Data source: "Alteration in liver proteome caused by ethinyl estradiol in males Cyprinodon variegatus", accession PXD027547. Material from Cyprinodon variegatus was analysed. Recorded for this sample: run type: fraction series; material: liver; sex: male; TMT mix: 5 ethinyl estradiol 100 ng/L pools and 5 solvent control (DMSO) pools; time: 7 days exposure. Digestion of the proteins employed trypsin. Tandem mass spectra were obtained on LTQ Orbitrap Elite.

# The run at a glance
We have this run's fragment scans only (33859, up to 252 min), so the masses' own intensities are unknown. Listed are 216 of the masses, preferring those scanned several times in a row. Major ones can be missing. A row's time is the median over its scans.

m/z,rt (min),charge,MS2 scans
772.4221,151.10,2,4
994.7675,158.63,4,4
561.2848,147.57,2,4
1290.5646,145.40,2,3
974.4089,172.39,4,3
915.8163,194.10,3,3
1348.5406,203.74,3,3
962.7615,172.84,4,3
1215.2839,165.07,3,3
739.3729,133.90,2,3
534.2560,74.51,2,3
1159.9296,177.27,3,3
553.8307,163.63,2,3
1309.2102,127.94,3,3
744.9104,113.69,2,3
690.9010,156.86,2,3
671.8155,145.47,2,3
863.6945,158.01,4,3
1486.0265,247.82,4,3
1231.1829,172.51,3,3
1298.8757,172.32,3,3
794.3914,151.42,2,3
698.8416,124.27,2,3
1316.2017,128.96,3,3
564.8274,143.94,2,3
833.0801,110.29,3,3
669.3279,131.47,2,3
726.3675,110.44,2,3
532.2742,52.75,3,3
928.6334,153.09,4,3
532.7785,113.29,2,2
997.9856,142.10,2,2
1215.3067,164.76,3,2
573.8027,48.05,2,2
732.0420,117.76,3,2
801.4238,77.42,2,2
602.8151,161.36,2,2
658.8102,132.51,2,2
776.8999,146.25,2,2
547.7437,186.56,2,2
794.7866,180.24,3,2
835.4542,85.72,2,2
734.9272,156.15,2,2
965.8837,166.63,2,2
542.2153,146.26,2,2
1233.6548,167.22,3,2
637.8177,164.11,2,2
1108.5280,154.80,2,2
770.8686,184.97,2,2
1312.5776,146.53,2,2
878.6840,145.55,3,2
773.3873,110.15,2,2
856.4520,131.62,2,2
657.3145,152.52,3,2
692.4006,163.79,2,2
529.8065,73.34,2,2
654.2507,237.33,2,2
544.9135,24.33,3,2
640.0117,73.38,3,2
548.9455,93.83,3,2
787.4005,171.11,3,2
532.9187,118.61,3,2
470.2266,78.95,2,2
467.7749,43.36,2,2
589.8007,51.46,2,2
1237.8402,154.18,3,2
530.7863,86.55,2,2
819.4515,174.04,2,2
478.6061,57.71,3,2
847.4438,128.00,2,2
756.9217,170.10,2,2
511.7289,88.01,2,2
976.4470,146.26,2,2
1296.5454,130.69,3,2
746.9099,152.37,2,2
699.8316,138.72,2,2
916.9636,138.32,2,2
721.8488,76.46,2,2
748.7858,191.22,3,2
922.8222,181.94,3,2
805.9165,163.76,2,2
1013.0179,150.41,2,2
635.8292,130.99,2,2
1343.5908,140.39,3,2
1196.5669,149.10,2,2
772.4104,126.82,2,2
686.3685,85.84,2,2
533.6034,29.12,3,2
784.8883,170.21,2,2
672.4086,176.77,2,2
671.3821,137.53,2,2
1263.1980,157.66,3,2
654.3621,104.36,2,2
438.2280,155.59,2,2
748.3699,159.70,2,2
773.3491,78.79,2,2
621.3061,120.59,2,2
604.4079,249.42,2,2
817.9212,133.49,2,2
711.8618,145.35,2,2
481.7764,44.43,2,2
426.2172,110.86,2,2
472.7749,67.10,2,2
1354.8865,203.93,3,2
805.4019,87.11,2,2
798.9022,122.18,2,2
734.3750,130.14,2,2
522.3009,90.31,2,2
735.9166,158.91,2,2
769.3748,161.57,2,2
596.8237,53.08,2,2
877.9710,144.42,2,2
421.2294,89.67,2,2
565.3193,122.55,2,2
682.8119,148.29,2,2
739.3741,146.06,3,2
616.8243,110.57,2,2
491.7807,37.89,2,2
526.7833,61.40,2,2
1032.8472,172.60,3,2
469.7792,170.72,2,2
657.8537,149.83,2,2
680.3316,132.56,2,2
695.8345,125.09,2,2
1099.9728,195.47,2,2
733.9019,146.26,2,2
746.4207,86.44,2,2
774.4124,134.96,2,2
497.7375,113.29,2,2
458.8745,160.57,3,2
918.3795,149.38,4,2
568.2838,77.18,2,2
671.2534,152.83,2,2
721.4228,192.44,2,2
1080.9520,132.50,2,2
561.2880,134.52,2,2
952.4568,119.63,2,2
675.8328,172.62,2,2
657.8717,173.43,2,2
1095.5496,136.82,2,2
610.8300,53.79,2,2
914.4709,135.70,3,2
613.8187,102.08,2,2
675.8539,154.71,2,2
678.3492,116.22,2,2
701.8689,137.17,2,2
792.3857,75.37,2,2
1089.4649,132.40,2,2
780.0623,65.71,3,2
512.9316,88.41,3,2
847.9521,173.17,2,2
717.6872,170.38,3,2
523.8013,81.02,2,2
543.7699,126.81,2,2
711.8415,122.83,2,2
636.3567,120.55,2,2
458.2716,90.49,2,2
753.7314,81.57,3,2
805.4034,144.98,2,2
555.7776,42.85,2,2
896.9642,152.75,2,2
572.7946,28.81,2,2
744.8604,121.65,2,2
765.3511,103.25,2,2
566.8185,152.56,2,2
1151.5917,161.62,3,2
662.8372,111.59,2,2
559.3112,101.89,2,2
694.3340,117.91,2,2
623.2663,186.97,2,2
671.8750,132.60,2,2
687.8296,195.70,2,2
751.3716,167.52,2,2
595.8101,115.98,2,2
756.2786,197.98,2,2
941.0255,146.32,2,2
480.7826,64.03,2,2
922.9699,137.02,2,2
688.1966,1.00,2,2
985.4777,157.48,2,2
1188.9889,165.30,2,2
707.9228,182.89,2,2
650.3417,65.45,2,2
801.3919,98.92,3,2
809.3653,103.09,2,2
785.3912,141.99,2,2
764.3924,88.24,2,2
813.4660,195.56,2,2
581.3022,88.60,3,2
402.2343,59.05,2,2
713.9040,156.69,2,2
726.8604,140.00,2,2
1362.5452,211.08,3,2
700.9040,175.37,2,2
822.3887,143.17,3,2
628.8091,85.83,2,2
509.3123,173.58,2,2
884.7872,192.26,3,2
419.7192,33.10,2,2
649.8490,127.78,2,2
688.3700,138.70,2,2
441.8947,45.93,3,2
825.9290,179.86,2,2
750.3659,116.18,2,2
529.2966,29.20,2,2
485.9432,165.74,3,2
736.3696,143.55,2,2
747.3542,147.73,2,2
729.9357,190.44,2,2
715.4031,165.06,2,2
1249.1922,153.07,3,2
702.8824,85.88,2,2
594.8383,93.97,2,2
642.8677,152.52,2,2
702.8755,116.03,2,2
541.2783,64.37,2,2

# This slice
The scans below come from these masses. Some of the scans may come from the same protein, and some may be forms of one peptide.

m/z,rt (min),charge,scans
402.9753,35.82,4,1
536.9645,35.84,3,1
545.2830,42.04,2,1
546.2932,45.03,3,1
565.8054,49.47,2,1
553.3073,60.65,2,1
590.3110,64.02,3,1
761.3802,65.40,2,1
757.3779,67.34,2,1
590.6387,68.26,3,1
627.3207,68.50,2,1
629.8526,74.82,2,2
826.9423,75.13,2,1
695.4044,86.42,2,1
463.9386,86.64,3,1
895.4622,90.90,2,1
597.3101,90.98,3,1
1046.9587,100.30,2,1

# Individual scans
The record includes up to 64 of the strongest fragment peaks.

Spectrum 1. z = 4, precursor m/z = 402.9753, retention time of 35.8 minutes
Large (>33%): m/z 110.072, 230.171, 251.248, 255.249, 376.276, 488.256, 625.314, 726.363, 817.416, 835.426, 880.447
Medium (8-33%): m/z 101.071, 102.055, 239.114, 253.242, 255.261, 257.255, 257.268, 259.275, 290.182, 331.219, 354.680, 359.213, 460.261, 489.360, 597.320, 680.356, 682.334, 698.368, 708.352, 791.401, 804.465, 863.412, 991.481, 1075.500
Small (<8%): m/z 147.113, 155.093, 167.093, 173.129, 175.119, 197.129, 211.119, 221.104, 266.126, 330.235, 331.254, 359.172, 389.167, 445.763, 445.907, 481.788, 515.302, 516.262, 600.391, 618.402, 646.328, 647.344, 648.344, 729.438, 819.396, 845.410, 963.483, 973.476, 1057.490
Marked peaks: 376.28 is y1; 489.36 is y2; 618.40 is y3; 359.21 is b1; 488.26 is b2; 625.31 is b3; 726.36 is b4; 991.48 is b6; 600.39 is y3-H2O; 729.44 is y4-NH3; 708.35 is b4-H2O; 354.68 is b4-H2O++; 845.41 is b5-H2O; 973.48 is b6-H2O; 331.22 is a1; 460.26 is a2; 597.32 is a3; 698.37 is a4; 963.48 is a6; 211.12 is internal HT-CO; 221.10 is internal HT-H2O; 239.11 is internal HT; 266.13 is internal HQ; 101.07 is Q immonium; 102.06 is E immonium; 110.07 is H immonium; 230.17 is whole tag
Best match: [TMT6plex]-EEHTHQEIK[TMT6plex]
Chance of being right: 99%
Close rivals: none found

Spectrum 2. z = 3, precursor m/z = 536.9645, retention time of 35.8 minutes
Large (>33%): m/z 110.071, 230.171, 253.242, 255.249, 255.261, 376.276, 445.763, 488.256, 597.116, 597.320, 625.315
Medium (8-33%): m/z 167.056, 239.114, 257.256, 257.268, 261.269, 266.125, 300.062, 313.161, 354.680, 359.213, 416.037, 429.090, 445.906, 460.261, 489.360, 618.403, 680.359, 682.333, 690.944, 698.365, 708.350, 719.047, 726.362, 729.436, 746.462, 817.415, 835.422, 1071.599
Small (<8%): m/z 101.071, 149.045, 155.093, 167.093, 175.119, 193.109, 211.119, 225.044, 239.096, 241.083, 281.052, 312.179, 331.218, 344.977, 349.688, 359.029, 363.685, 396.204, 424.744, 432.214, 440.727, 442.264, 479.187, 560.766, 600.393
Same neutral mass as scan 1, in a different charge state and at about the same time. Shared peaks include that scan's b1, b2, b3, b4, y1, y2 and y3.
Marked peaks: 376.28 is y1; 489.36 is y2; 618.40 is y3; 746.46 is y4; 442.26 is y5++; 359.21 is b1; 488.26 is b2; 625.32 is b3; 313.16 is b3++; 726.36 is b4; 363.69 is b4++; 432.21 is b5++; 560.77 is b7++; 600.39 is y3-H2O; 729.44 is y4-NH3; 708.35 is b4-H2O; 354.68 is b4-H2O++; 331.22 is a1; 460.26 is a2; 597.32 is a3; 698.37 is a4; 211.12 is internal HT-CO; 239.11 is internal HT; 266.13 is internal HQ; 101.07 is Q immonium; 110.07 is H immonium; 230.17 is whole tag
Best match: [TMT6plex]-EEHTHQEIK[TMT6plex]
Chance of being right: 99%
Close rivals: none found

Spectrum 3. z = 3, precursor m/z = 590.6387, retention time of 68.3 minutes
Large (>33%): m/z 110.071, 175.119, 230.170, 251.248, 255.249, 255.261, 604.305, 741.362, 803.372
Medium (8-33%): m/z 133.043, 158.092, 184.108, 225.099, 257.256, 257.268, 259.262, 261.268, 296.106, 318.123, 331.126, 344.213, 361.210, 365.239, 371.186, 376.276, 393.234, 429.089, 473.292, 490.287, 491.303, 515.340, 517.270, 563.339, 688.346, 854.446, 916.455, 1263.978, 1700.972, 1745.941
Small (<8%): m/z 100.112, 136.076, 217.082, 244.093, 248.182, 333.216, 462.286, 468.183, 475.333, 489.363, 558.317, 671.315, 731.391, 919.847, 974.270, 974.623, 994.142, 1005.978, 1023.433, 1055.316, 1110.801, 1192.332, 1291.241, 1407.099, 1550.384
Marked peaks: 175.12 is y1; 517.27 is y4; 604.31 is y5; 741.36 is y6; 371.19 is y6++; 854.45 is y7; 344.21 is b1; 688.35 is b4; 803.37 is b5; 916.46 is b6; 158.09 is y1-NH3; 671.32 is b4-NH3; 331.13 is internal SEN; 468.18 is internal HSEN; 110.07 is H immonium; 230.17 is whole tag
Best match: [TMT6plex]-NTQN[Deamidated]DLLHSENVR
Chance of being right: 95%
Close rivals: none found

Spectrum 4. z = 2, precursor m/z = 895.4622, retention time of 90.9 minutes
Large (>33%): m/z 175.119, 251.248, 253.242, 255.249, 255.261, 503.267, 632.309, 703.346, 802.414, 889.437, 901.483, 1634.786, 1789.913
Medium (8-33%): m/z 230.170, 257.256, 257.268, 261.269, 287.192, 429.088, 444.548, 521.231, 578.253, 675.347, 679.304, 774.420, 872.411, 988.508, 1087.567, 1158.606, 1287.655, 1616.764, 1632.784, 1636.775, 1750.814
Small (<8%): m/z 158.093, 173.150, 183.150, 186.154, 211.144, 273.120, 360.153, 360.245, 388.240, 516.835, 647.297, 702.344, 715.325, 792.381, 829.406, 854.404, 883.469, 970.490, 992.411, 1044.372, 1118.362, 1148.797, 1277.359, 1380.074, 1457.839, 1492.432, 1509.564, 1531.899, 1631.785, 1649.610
Marked peaks: 175.12 is y1; 521.23 is y5; 578.25 is y6; 679.30 is y7; 792.38 is y8; 889.44 is y9; 988.51 is y10; 1087.57 is y11; 1158.61 is y12; 1287.66 is y13; 287.19 is b1; 388.24 is b2; 503.27 is b3; 632.31 is b4; 703.35 is b5; 802.41 is b6; 901.48 is b7; 158.09 is y1-NH3; 273.12 is y2-NH3; 360.15 is y3-NH3; 872.41 is y9-NH3; 970.49 is y10-H2O; 883.47 is b7-H2O; 360.25 is a2; 675.35 is a5; 774.42 is a6; 1789.91 is p; 183.15 is internal PL-CO; 211.14 is internal PL; 230.17 is whole tag
Best match: [TMT6plex]-GTDEAVVPLTGGSSDR
Chance of being right: 99%
Close rivals: none found

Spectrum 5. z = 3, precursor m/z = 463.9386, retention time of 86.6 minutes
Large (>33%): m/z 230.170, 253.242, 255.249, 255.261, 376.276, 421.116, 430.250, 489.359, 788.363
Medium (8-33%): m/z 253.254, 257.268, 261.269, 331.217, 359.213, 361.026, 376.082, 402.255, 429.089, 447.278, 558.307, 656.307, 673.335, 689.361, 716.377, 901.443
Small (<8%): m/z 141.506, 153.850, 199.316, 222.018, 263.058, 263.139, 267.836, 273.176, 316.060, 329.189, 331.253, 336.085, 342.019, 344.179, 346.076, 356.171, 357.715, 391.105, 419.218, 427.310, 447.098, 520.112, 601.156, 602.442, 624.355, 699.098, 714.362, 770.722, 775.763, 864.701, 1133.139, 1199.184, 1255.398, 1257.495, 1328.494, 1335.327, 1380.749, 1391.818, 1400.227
Marked peaks: 376.28 is y1; 489.36 is y2; 602.44 is y3; 359.21 is b1; 430.25 is b2; 558.31 is b3; 673.34 is b4; 788.36 is b5; 901.44 is b6; 656.31 is b4-NH3; 331.22 is a1; 402.26 is a2; 230.17 is whole tag
Best match: [TMT6plex]-EAQDDLIK[TMT6plex]
Chance of being right: 99%
Close rivals: none found

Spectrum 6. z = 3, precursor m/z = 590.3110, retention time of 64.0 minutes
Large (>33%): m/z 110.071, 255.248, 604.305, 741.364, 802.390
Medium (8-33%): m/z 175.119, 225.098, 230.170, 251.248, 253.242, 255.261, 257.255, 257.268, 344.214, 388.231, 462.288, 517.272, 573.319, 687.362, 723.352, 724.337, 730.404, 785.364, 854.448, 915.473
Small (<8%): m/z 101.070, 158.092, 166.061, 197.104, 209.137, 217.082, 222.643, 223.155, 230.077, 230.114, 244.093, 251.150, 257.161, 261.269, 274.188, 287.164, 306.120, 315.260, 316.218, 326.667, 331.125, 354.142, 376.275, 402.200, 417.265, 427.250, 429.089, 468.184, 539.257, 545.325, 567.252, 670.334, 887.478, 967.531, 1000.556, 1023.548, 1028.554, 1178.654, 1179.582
Compared with scan 3, the neutral mass is about 0.98 Da lighter. The peaks in common include that scan's b1, y1, y4, y5, y6 and y7. Shifted by that mass: scan 3's b4 to 687.36, b5 to 802.39, b6 to 915.47.
Marked peaks: 175.12 is y1; 274.19 is y2; 388.23 is y3; 517.27 is y4; 604.31 is y5; 741.36 is y6; 854.45 is y7; 967.53 is y8; 344.21 is b1; 573.32 is b3; 687.36 is b4; 802.39 is b5; 915.47 is b6; 1028.55 is b7; 158.09 is y1-NH3; 257.16 is y2-NH3; 723.35 is y6-H2O; 724.34 is y6-NH3; 1179.58 is y10-NH3; 427.25 is b2-H2O; 670.33 is b4-NH3; 785.36 is b5-NH3; 316.22 is a1; 417.27 is a2; 545.33 is a3; 887.48 is a6; 1000.56 is a7; 197.10 is internal HS-CO; 217.08 is internal SE; 223.16 is internal LH-CO; 225.10 is internal HS; 230.08 is internal ND; 230.11 is internal TQ; 244.09 is internal EN; 251.15 is internal LH; 331.13 is internal SEN; 354.14 is internal HSE; 468.18 is internal HSEN; 101.07 is Q immonium; 110.07 is H immonium; 230.17 is whole tag
Best match: [TMT6plex]-NTQNDLLHSENVR
Chance of being right: 99%
Close rivals: none found

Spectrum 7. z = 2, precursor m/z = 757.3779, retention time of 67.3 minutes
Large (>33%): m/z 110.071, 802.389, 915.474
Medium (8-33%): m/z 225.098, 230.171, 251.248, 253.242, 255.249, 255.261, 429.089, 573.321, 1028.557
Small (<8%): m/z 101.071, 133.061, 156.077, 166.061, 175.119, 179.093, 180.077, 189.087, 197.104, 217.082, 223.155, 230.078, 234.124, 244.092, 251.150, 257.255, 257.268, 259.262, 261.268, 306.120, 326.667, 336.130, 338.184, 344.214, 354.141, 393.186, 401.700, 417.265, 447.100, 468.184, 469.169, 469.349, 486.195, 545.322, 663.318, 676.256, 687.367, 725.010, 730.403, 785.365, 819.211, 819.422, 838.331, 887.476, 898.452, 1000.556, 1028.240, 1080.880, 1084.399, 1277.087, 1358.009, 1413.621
Relative to scan 6, the neutral mass is about 255.17 Da lighter. Shared peaks include scan 6's b1, b3, b4, b5, b6 and b7. Moved by the same mass: scan 6's y3 to 133.06 (y1 here), y6 to 486.20 (y4 here).
Marked peaks: 133.06 is y1; 486.20 is y4; 344.21 is b1; 573.32 is b3; 687.37 is b4; 802.39 is b5; 915.47 is b6; 1028.56 is b7; 244.09 is y2-H2O; 468.18 is y4-H2O; 469.17 is y4-NH3; 785.37 is b5-NH3; 898.45 is b6-NH3; 417.27 is a2; 545.32 is a3; 887.48 is a6; 1000.56 is a7; 189.09 is internal SE-CO; 197.10 is internal HS-CO; 217.08 is internal SE; 223.16 is internal LH-CO; 225.10 is internal HS; 230.08 is internal ND; 251.15 is internal LH; 336.13 is internal HSE-H2O; 338.18 is internal LHS; 354.14 is internal HSE; 101.07 is Q immonium; 110.07 is H immonium; 230.17 is whole tag
Best match: [TMT6plex]-NTQNDLLHSEN
Chance of being right: 99%
Close rivals: none found

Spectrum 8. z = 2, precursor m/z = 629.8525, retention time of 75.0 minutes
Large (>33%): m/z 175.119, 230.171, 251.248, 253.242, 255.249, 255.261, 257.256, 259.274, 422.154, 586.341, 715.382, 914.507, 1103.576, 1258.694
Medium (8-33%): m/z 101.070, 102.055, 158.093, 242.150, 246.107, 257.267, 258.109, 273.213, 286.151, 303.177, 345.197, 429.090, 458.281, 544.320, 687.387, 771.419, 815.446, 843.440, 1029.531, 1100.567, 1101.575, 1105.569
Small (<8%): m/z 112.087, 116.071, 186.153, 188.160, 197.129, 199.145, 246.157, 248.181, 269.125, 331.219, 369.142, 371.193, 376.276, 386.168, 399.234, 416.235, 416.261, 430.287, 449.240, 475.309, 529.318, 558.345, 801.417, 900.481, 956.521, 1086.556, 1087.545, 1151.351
Marked peaks: 175.12 is y1; 303.18 is y2; 416.26 is y3; 544.32 is y4; 801.42 is y6; 914.51 is y7; 345.20 is b1; 458.28 is b2; 586.34 is b3; 715.38 is b4; 843.44 is b5; 956.52 is b6; 158.09 is y1-NH3; 286.15 is y2-NH3; 399.23 is y3-NH3; 449.24 is y7-NH3++; 430.29 is a2; 558.35 is a3; 687.39 is a4; 815.45 is a5; 1258.69 is p; 371.19 is internal LQE; 386.17 is internal QEQ; 101.07 is Q immonium; 102.06 is E immonium; 112.09 is R-NH3 immonium; 230.17 is whole tag
Best match: [TMT6plex]-DLQEQLQR
Chance of being right: 99%
Close rivals: none found

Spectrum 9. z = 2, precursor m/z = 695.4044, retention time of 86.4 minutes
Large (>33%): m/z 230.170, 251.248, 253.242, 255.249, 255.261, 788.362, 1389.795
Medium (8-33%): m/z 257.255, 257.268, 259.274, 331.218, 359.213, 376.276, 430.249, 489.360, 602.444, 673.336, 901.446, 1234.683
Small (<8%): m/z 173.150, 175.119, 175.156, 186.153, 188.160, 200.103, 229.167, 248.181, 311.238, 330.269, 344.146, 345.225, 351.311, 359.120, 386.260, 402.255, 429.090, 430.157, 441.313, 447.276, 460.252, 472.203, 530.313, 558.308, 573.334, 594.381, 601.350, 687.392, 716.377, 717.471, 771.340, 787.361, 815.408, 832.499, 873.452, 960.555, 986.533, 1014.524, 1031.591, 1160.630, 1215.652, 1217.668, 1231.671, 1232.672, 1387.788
Same neutral mass as scan 5, in a different charge state and at about the same time. Shared peaks include scan 5's b2, b3, b4, b5, b6, y1, y2 and y3.
Marked peaks: 376.28 is y1; 489.36 is y2; 602.44 is y3; 717.47 is y4; 832.50 is y5; 960.56 is y6; 1031.59 is y7; 359.21 is b1; 430.25 is b2; 558.31 is b3; 673.34 is b4; 788.36 is b5; 901.45 is b6; 1014.52 is b7; 771.34 is b5-NH3; 331.22 is a1; 402.26 is a2; 530.31 is a3; 873.45 is a6; 986.53 is a7; 1389.80 is p; 344.15 is internal DDL; 359.12 is internal QDD; 430.16 is internal AQDD; 472.20 is internal QDDL; 230.17 is whole tag
Best match: [TMT6plex]-EAQDDLIK[TMT6plex]
Chance of being right: 99%
Close rivals: none found

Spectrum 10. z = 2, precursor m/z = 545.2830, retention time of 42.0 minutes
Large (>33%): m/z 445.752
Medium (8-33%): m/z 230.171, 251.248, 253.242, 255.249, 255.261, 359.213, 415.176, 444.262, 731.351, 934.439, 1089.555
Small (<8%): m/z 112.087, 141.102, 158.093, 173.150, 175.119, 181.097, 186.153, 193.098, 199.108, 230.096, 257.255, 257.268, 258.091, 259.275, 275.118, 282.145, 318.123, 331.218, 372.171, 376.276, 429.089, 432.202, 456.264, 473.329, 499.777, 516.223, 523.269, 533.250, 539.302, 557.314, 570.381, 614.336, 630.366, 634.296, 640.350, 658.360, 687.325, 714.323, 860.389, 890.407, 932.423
Marked peaks: 175.12 is y1; 432.20 is y3; 533.25 is y4; 634.30 is y5; 731.35 is y6; 359.21 is b1; 456.26 is b2; 557.31 is b3; 658.36 is b4; 158.09 is y1-NH3; 318.12 is y2-NH3; 415.18 is y3-NH3; 516.22 is y4-NH3; 714.32 is y6-NH3; 539.30 is b3-H2O; 640.35 is b4-H2O; 331.22 is a1; 630.37 is a4; 1089.56 is p; 112.09 is R-NH3 immonium; 230.17 is whole tag
Best match: [TMT6plex]-EPTTPC[Carbamidomethyl]R
Chance of being right: 99%
Close rivals: none found

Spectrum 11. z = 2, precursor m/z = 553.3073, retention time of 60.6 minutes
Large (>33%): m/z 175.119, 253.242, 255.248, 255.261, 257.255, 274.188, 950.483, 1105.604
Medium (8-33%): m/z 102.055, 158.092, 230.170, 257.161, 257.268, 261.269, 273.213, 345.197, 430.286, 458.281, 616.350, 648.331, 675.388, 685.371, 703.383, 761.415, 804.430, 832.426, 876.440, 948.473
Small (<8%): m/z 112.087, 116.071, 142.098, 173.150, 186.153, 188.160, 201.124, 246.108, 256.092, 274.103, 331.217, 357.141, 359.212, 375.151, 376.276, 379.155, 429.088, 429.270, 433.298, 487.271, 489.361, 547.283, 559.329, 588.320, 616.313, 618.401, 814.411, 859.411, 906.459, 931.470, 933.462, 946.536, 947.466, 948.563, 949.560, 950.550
Marked peaks: 175.12 is y1; 274.19 is y2; 547.28 is y5; 648.33 is y6; 761.42 is y7; 345.20 is b1; 458.28 is b2; 559.33 is b3; 616.35 is b4; 703.38 is b5; 832.43 is b6; 158.09 is y1-NH3; 257.16 is y2-NH3; 685.37 is b5-H2O; 814.41 is b6-H2O; 430.29 is a2; 675.39 is a5; 804.43 is a6; 1105.60 is p; 246.11 is internal TGS; 256.09 is internal GSE-H2O; 274.10 is internal GSE; 375.15 is internal TGSE; 102.06 is E immonium; 112.09 is R-NH3 immonium; 230.17 is whole tag
Best match: [TMT6plex]-DITGSEVR
Chance of being right: 99%
Close rivals: none found

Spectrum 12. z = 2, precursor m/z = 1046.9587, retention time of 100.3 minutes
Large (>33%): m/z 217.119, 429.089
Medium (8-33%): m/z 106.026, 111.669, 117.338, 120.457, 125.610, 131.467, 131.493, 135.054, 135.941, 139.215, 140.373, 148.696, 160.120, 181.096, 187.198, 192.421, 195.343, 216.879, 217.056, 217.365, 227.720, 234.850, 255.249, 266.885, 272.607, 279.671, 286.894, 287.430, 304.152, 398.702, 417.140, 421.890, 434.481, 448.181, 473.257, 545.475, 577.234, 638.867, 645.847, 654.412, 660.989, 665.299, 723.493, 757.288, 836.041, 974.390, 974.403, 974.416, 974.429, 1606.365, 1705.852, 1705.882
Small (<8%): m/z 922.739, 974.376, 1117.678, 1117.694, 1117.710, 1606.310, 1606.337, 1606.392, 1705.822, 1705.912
Marked peaks: 217.12 is y2; 304.15 is y3; 473.26 is b2; 974.40 is b6
Best match: [TMT6plex]-ENPEC[Carbamidomethyl]DWSQSGAAQSPT
Chance of being right: 50%
Close rivals: none found

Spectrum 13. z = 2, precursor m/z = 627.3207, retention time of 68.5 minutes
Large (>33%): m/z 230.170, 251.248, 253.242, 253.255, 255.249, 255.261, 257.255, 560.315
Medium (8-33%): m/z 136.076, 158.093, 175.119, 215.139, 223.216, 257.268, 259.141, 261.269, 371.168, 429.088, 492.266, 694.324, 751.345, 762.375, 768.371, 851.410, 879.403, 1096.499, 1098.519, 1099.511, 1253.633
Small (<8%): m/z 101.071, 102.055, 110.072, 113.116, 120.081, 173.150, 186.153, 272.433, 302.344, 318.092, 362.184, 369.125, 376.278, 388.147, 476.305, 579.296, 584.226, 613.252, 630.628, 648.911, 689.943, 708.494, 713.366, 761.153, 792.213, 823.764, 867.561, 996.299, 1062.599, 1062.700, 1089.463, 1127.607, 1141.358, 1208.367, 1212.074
Marked peaks: 175.12 is y1; 560.32 is y5; 762.38 is y7; 492.27 is b2; 579.30 is b3; 694.32 is b4; 751.35 is b5; 879.40 is b6; 158.09 is y1-NH3; 259.14 is y2-NH3; 851.41 is a6; 1253.63 is p; 318.09 is internal DSD; 388.15 is internal SDGQ; 101.07 is Q immonium; 120.08 is F immonium; 230.17 is whole tag
Best match: [TMT6plex]-FDSDGQVTR
Chance of being right: 99%
Close rivals: none found

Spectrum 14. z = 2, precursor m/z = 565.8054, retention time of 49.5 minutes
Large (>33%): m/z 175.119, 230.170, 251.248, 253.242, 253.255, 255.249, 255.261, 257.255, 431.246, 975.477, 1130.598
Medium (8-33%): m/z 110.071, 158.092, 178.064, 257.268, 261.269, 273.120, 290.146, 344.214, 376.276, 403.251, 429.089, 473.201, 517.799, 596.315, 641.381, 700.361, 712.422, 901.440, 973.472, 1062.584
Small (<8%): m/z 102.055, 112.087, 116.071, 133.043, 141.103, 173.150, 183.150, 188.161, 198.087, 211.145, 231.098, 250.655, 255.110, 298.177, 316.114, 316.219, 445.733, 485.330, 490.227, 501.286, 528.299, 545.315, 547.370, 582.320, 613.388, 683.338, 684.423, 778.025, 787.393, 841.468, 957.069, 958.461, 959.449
Marked peaks: 175.12 is y1; 290.15 is y2; 490.23 is y4; 700.36 is y6; 787.39 is y7; 344.21 is b1; 431.25 is b2; 528.30 is b3; 641.38 is b4; 712.42 is b5; 841.47 is b6; 158.09 is y1-NH3; 273.12 is y2-NH3; 473.20 is y4-NH3; 683.34 is y6-NH3; 316.22 is a1; 403.25 is a2; 613.39 is a4; 684.42 is a5; 1130.60 is p; 298.18 is internal SPI; 316.11 is internal AED; 102.06 is E immonium; 112.09 is R-NH3 immonium; 230.17 is whole tag
Best match: [TMT6plex]-NSPIAEDR
Chance of being right: 99%
Close rivals: none found

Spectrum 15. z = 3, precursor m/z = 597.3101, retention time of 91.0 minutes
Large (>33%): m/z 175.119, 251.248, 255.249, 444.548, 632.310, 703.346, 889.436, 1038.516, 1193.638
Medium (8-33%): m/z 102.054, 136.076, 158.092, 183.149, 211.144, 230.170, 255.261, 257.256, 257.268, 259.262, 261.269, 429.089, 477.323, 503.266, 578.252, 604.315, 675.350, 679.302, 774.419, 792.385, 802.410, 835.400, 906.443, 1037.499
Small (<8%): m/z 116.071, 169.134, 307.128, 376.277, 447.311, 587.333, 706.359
Same neutral mass as scan 4, at another charge and at about the same time. Recurring here: scan 4's b4, b5, b6, y1, y6, y7, y8 and y9.
Marked peaks: 175.12 is y1; 578.25 is y6; 679.30 is y7; 792.39 is y8; 889.44 is y9; 503.27 is b3; 632.31 is b4; 703.35 is b5; 802.41 is b6; 158.09 is y1-NH3; 604.32 is a4; 675.35 is a5; 774.42 is a6; 102.05 is E immonium; 230.17 is whole tag
Best match: [TMT6plex]-GTDEAVVPLTGGSSDR
Chance of being right: 99%
Close rivals: none found

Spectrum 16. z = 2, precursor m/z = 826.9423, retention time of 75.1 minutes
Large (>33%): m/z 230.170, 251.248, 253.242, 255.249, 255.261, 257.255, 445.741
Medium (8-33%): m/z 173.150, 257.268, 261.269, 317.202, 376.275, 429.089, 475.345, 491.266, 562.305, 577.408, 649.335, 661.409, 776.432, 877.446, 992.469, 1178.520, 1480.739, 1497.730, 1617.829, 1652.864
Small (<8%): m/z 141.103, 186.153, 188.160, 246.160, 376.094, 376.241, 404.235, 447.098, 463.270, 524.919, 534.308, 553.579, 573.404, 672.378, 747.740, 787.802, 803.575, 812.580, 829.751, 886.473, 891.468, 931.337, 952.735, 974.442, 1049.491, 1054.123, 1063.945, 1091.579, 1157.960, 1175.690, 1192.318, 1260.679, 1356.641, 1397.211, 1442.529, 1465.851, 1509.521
Marked peaks: 376.28 is y1; 475.35 is y2; 661.41 is y4; 776.43 is y5; 891.47 is y6; 1091.58 is y8; 317.20 is b1; 404.24 is b2; 491.27 is b3; 562.31 is b4; 649.34 is b5; 877.45 is b7; 992.47 is b8; 1049.49 is b9; 376.24 is a2; 463.27 is a3; 534.31 is a4; 1652.86 is p; 230.17 is whole tag
Best match: [TMT6plex]-SSSASLDDGEVK[TMT6plex]
Chance of being right: 99%
Close rivals: none found

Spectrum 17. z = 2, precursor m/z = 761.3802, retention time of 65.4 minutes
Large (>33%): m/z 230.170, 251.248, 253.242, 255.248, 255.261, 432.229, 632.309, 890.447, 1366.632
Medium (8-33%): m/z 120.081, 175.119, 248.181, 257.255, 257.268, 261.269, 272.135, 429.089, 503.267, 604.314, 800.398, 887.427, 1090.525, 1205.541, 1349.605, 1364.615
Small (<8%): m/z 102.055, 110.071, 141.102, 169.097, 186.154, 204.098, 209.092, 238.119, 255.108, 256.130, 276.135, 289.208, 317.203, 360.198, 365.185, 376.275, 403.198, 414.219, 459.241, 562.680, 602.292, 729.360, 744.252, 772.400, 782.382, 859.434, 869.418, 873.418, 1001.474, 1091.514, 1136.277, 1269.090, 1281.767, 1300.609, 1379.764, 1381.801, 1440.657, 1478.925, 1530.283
Marked peaks: 175.12 is y1; 360.20 is y3; 890.45 is y8; 1090.53 is y10; 317.20 is b1; 432.23 is b2; 503.27 is b3; 632.31 is b4; 729.36 is b5; 800.40 is b6; 887.43 is b7; 272.14 is y2-NH3; 873.42 is y8-NH3; 1001.47 is y9-H2O; 414.22 is b2-H2O; 782.38 is b6-H2O; 869.42 is b7-H2O; 289.21 is a1; 604.31 is a4; 772.40 is a6; 859.43 is a7; 238.12 is internal PAS-H2O; 256.13 is internal PAS; 403.20 is internal PASF; 602.29 is internal PASFQA; 102.06 is E immonium; 120.08 is F immonium; 230.17 is whole tag
Best match: [TMT6plex]-SDAEPASFQANR
Chance of being right: 99%
Close rivals: none found

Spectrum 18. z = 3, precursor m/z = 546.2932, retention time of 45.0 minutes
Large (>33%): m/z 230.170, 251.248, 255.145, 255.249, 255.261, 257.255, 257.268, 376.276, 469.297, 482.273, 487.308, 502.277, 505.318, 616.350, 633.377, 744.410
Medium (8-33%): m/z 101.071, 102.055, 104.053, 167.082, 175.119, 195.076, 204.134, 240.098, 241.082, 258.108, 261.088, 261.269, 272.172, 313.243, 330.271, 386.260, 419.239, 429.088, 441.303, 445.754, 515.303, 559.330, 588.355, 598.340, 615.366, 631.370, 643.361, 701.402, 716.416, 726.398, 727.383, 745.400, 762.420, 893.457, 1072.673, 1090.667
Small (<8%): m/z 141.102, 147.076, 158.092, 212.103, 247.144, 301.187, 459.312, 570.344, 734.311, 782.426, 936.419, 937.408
Marked peaks: 376.28 is y1; 505.32 is y2; 633.38 is y3; 762.42 is y4; 893.46 is y5; 487.31 is b2; 616.35 is b3; 744.41 is b4; 615.37 is y3-H2O; 745.40 is y4-NH3; 469.30 is b2-H2O; 598.34 is b3-H2O; 726.40 is b4-H2O; 727.38 is b4-NH3; 102.06 is a1; 459.31 is a2; 588.36 is a3; 716.42 is a4; 101.07 is Q immonium; 104.05 is M immonium; 230.17 is whole tag
Best match: EK[TMT6plex]EQMEQEK[TMT6plex]
Chance of being right: 99%
Close rivals: none found

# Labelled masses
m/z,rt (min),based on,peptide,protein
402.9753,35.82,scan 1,[TMT6plex]-EEHTHQEIK[TMT6plex],Dihydrolipoamide acetyltransferase component of pyruvate dehydrogenase complex (A0A3Q2D7W0)
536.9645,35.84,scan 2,[TMT6plex]-EEHTHQEIK[TMT6plex],Dihydrolipoamide acetyltransferase component of pyruvate dehydrogenase complex (A0A3Q2D7W0)
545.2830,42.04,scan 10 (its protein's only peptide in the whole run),[TMT6plex]-EPTTPC[Carbamidomethyl]R,Beta-glucuronidase (A0A3Q2D076) (rests on one peptide)
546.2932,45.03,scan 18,EK[TMT6plex]EQMEQEK[TMT6plex],Ezrin b (A0A3Q2DNY9)
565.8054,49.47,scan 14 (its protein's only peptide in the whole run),[TMT6plex]-NSPIAEDR,Osteoclast-stimulating factor 1 (A0A3Q2DPF4) (rests on one peptide)
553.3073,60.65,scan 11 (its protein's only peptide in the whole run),[TMT6plex]-DITGSEVR,Endoribonuclease LACTB2 (A0A3Q2DAD5) (rests on one peptide)
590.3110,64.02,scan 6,[TMT6plex]-NTQNDLLHSENVR,Ezrin b (A0A3Q2DNY9)
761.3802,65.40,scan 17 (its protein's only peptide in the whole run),[TMT6plex]-SDAEPASFQANR,Mitochondrial proton/calcium exchanger protein (A0A3Q2CFZ5) (rests on one peptide)
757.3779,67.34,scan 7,[TMT6plex]-NTQNDLLHSEN,Ezrin b (A0A3Q2DNY9)
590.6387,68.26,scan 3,[TMT6plex]-NTQN[Deamidated]DLLHSENVR,Ezrin b (A0A3Q2DNY9)
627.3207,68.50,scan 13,[TMT6plex]-FDSDGQVTR,Dihydrolipoamide acetyltransferase component of pyruvate dehydrogenase complex (A0A3Q2D7W0)
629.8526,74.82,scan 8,[TMT6plex]-DLQEQLQR,Ezrin b (A0A3Q2DNY9)
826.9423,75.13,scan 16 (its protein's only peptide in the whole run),[TMT6plex]-SSSASLDDGEVK[TMT6plex],VAMP associated protein B and C (A0A3Q2C884) (rests on one peptide)
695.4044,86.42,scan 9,[TMT6plex]-EAQDDLIK[TMT6plex],Ezrin b (A0A3Q2DNY9)
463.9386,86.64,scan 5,[TMT6plex]-EAQDDLIK[TMT6plex],Ezrin b (A0A3Q2DNY9)
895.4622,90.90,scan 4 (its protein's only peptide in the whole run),[TMT6plex]-GTDEAVVPLTGGSSDR,Phosphate transporter (A0A3Q2E672) (rests on one peptide)
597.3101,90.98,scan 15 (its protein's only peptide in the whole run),[TMT6plex]-GTDEAVVPLTGGSSDR,Phosphate transporter (A0A3Q2E672) (rests on one peptide)
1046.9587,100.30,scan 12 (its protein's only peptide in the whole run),[TMT6plex]-ENPEC[Carbamidomethyl]DWSQSGAAQSPT (uncertain),"MOCS2, if the peptide is right (rests on one peptide)"

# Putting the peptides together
- Scans 1, 2 and 13: 2 peptides of Dihydrolipoamide acetyltransferase component of pyruvate dehydrogenase complex (A0A3Q2D7W0). These scans cover residues 162-170 and 446-454 of its 496 residues.
- Scans 3, 5, 6, 7, 8, 9 and 18: 5 peptides of Ezrin b (A0A3Q2DNY9). These scans cover residues 336-344, 364-371, 451-458 and 543-555 of its 582 residues.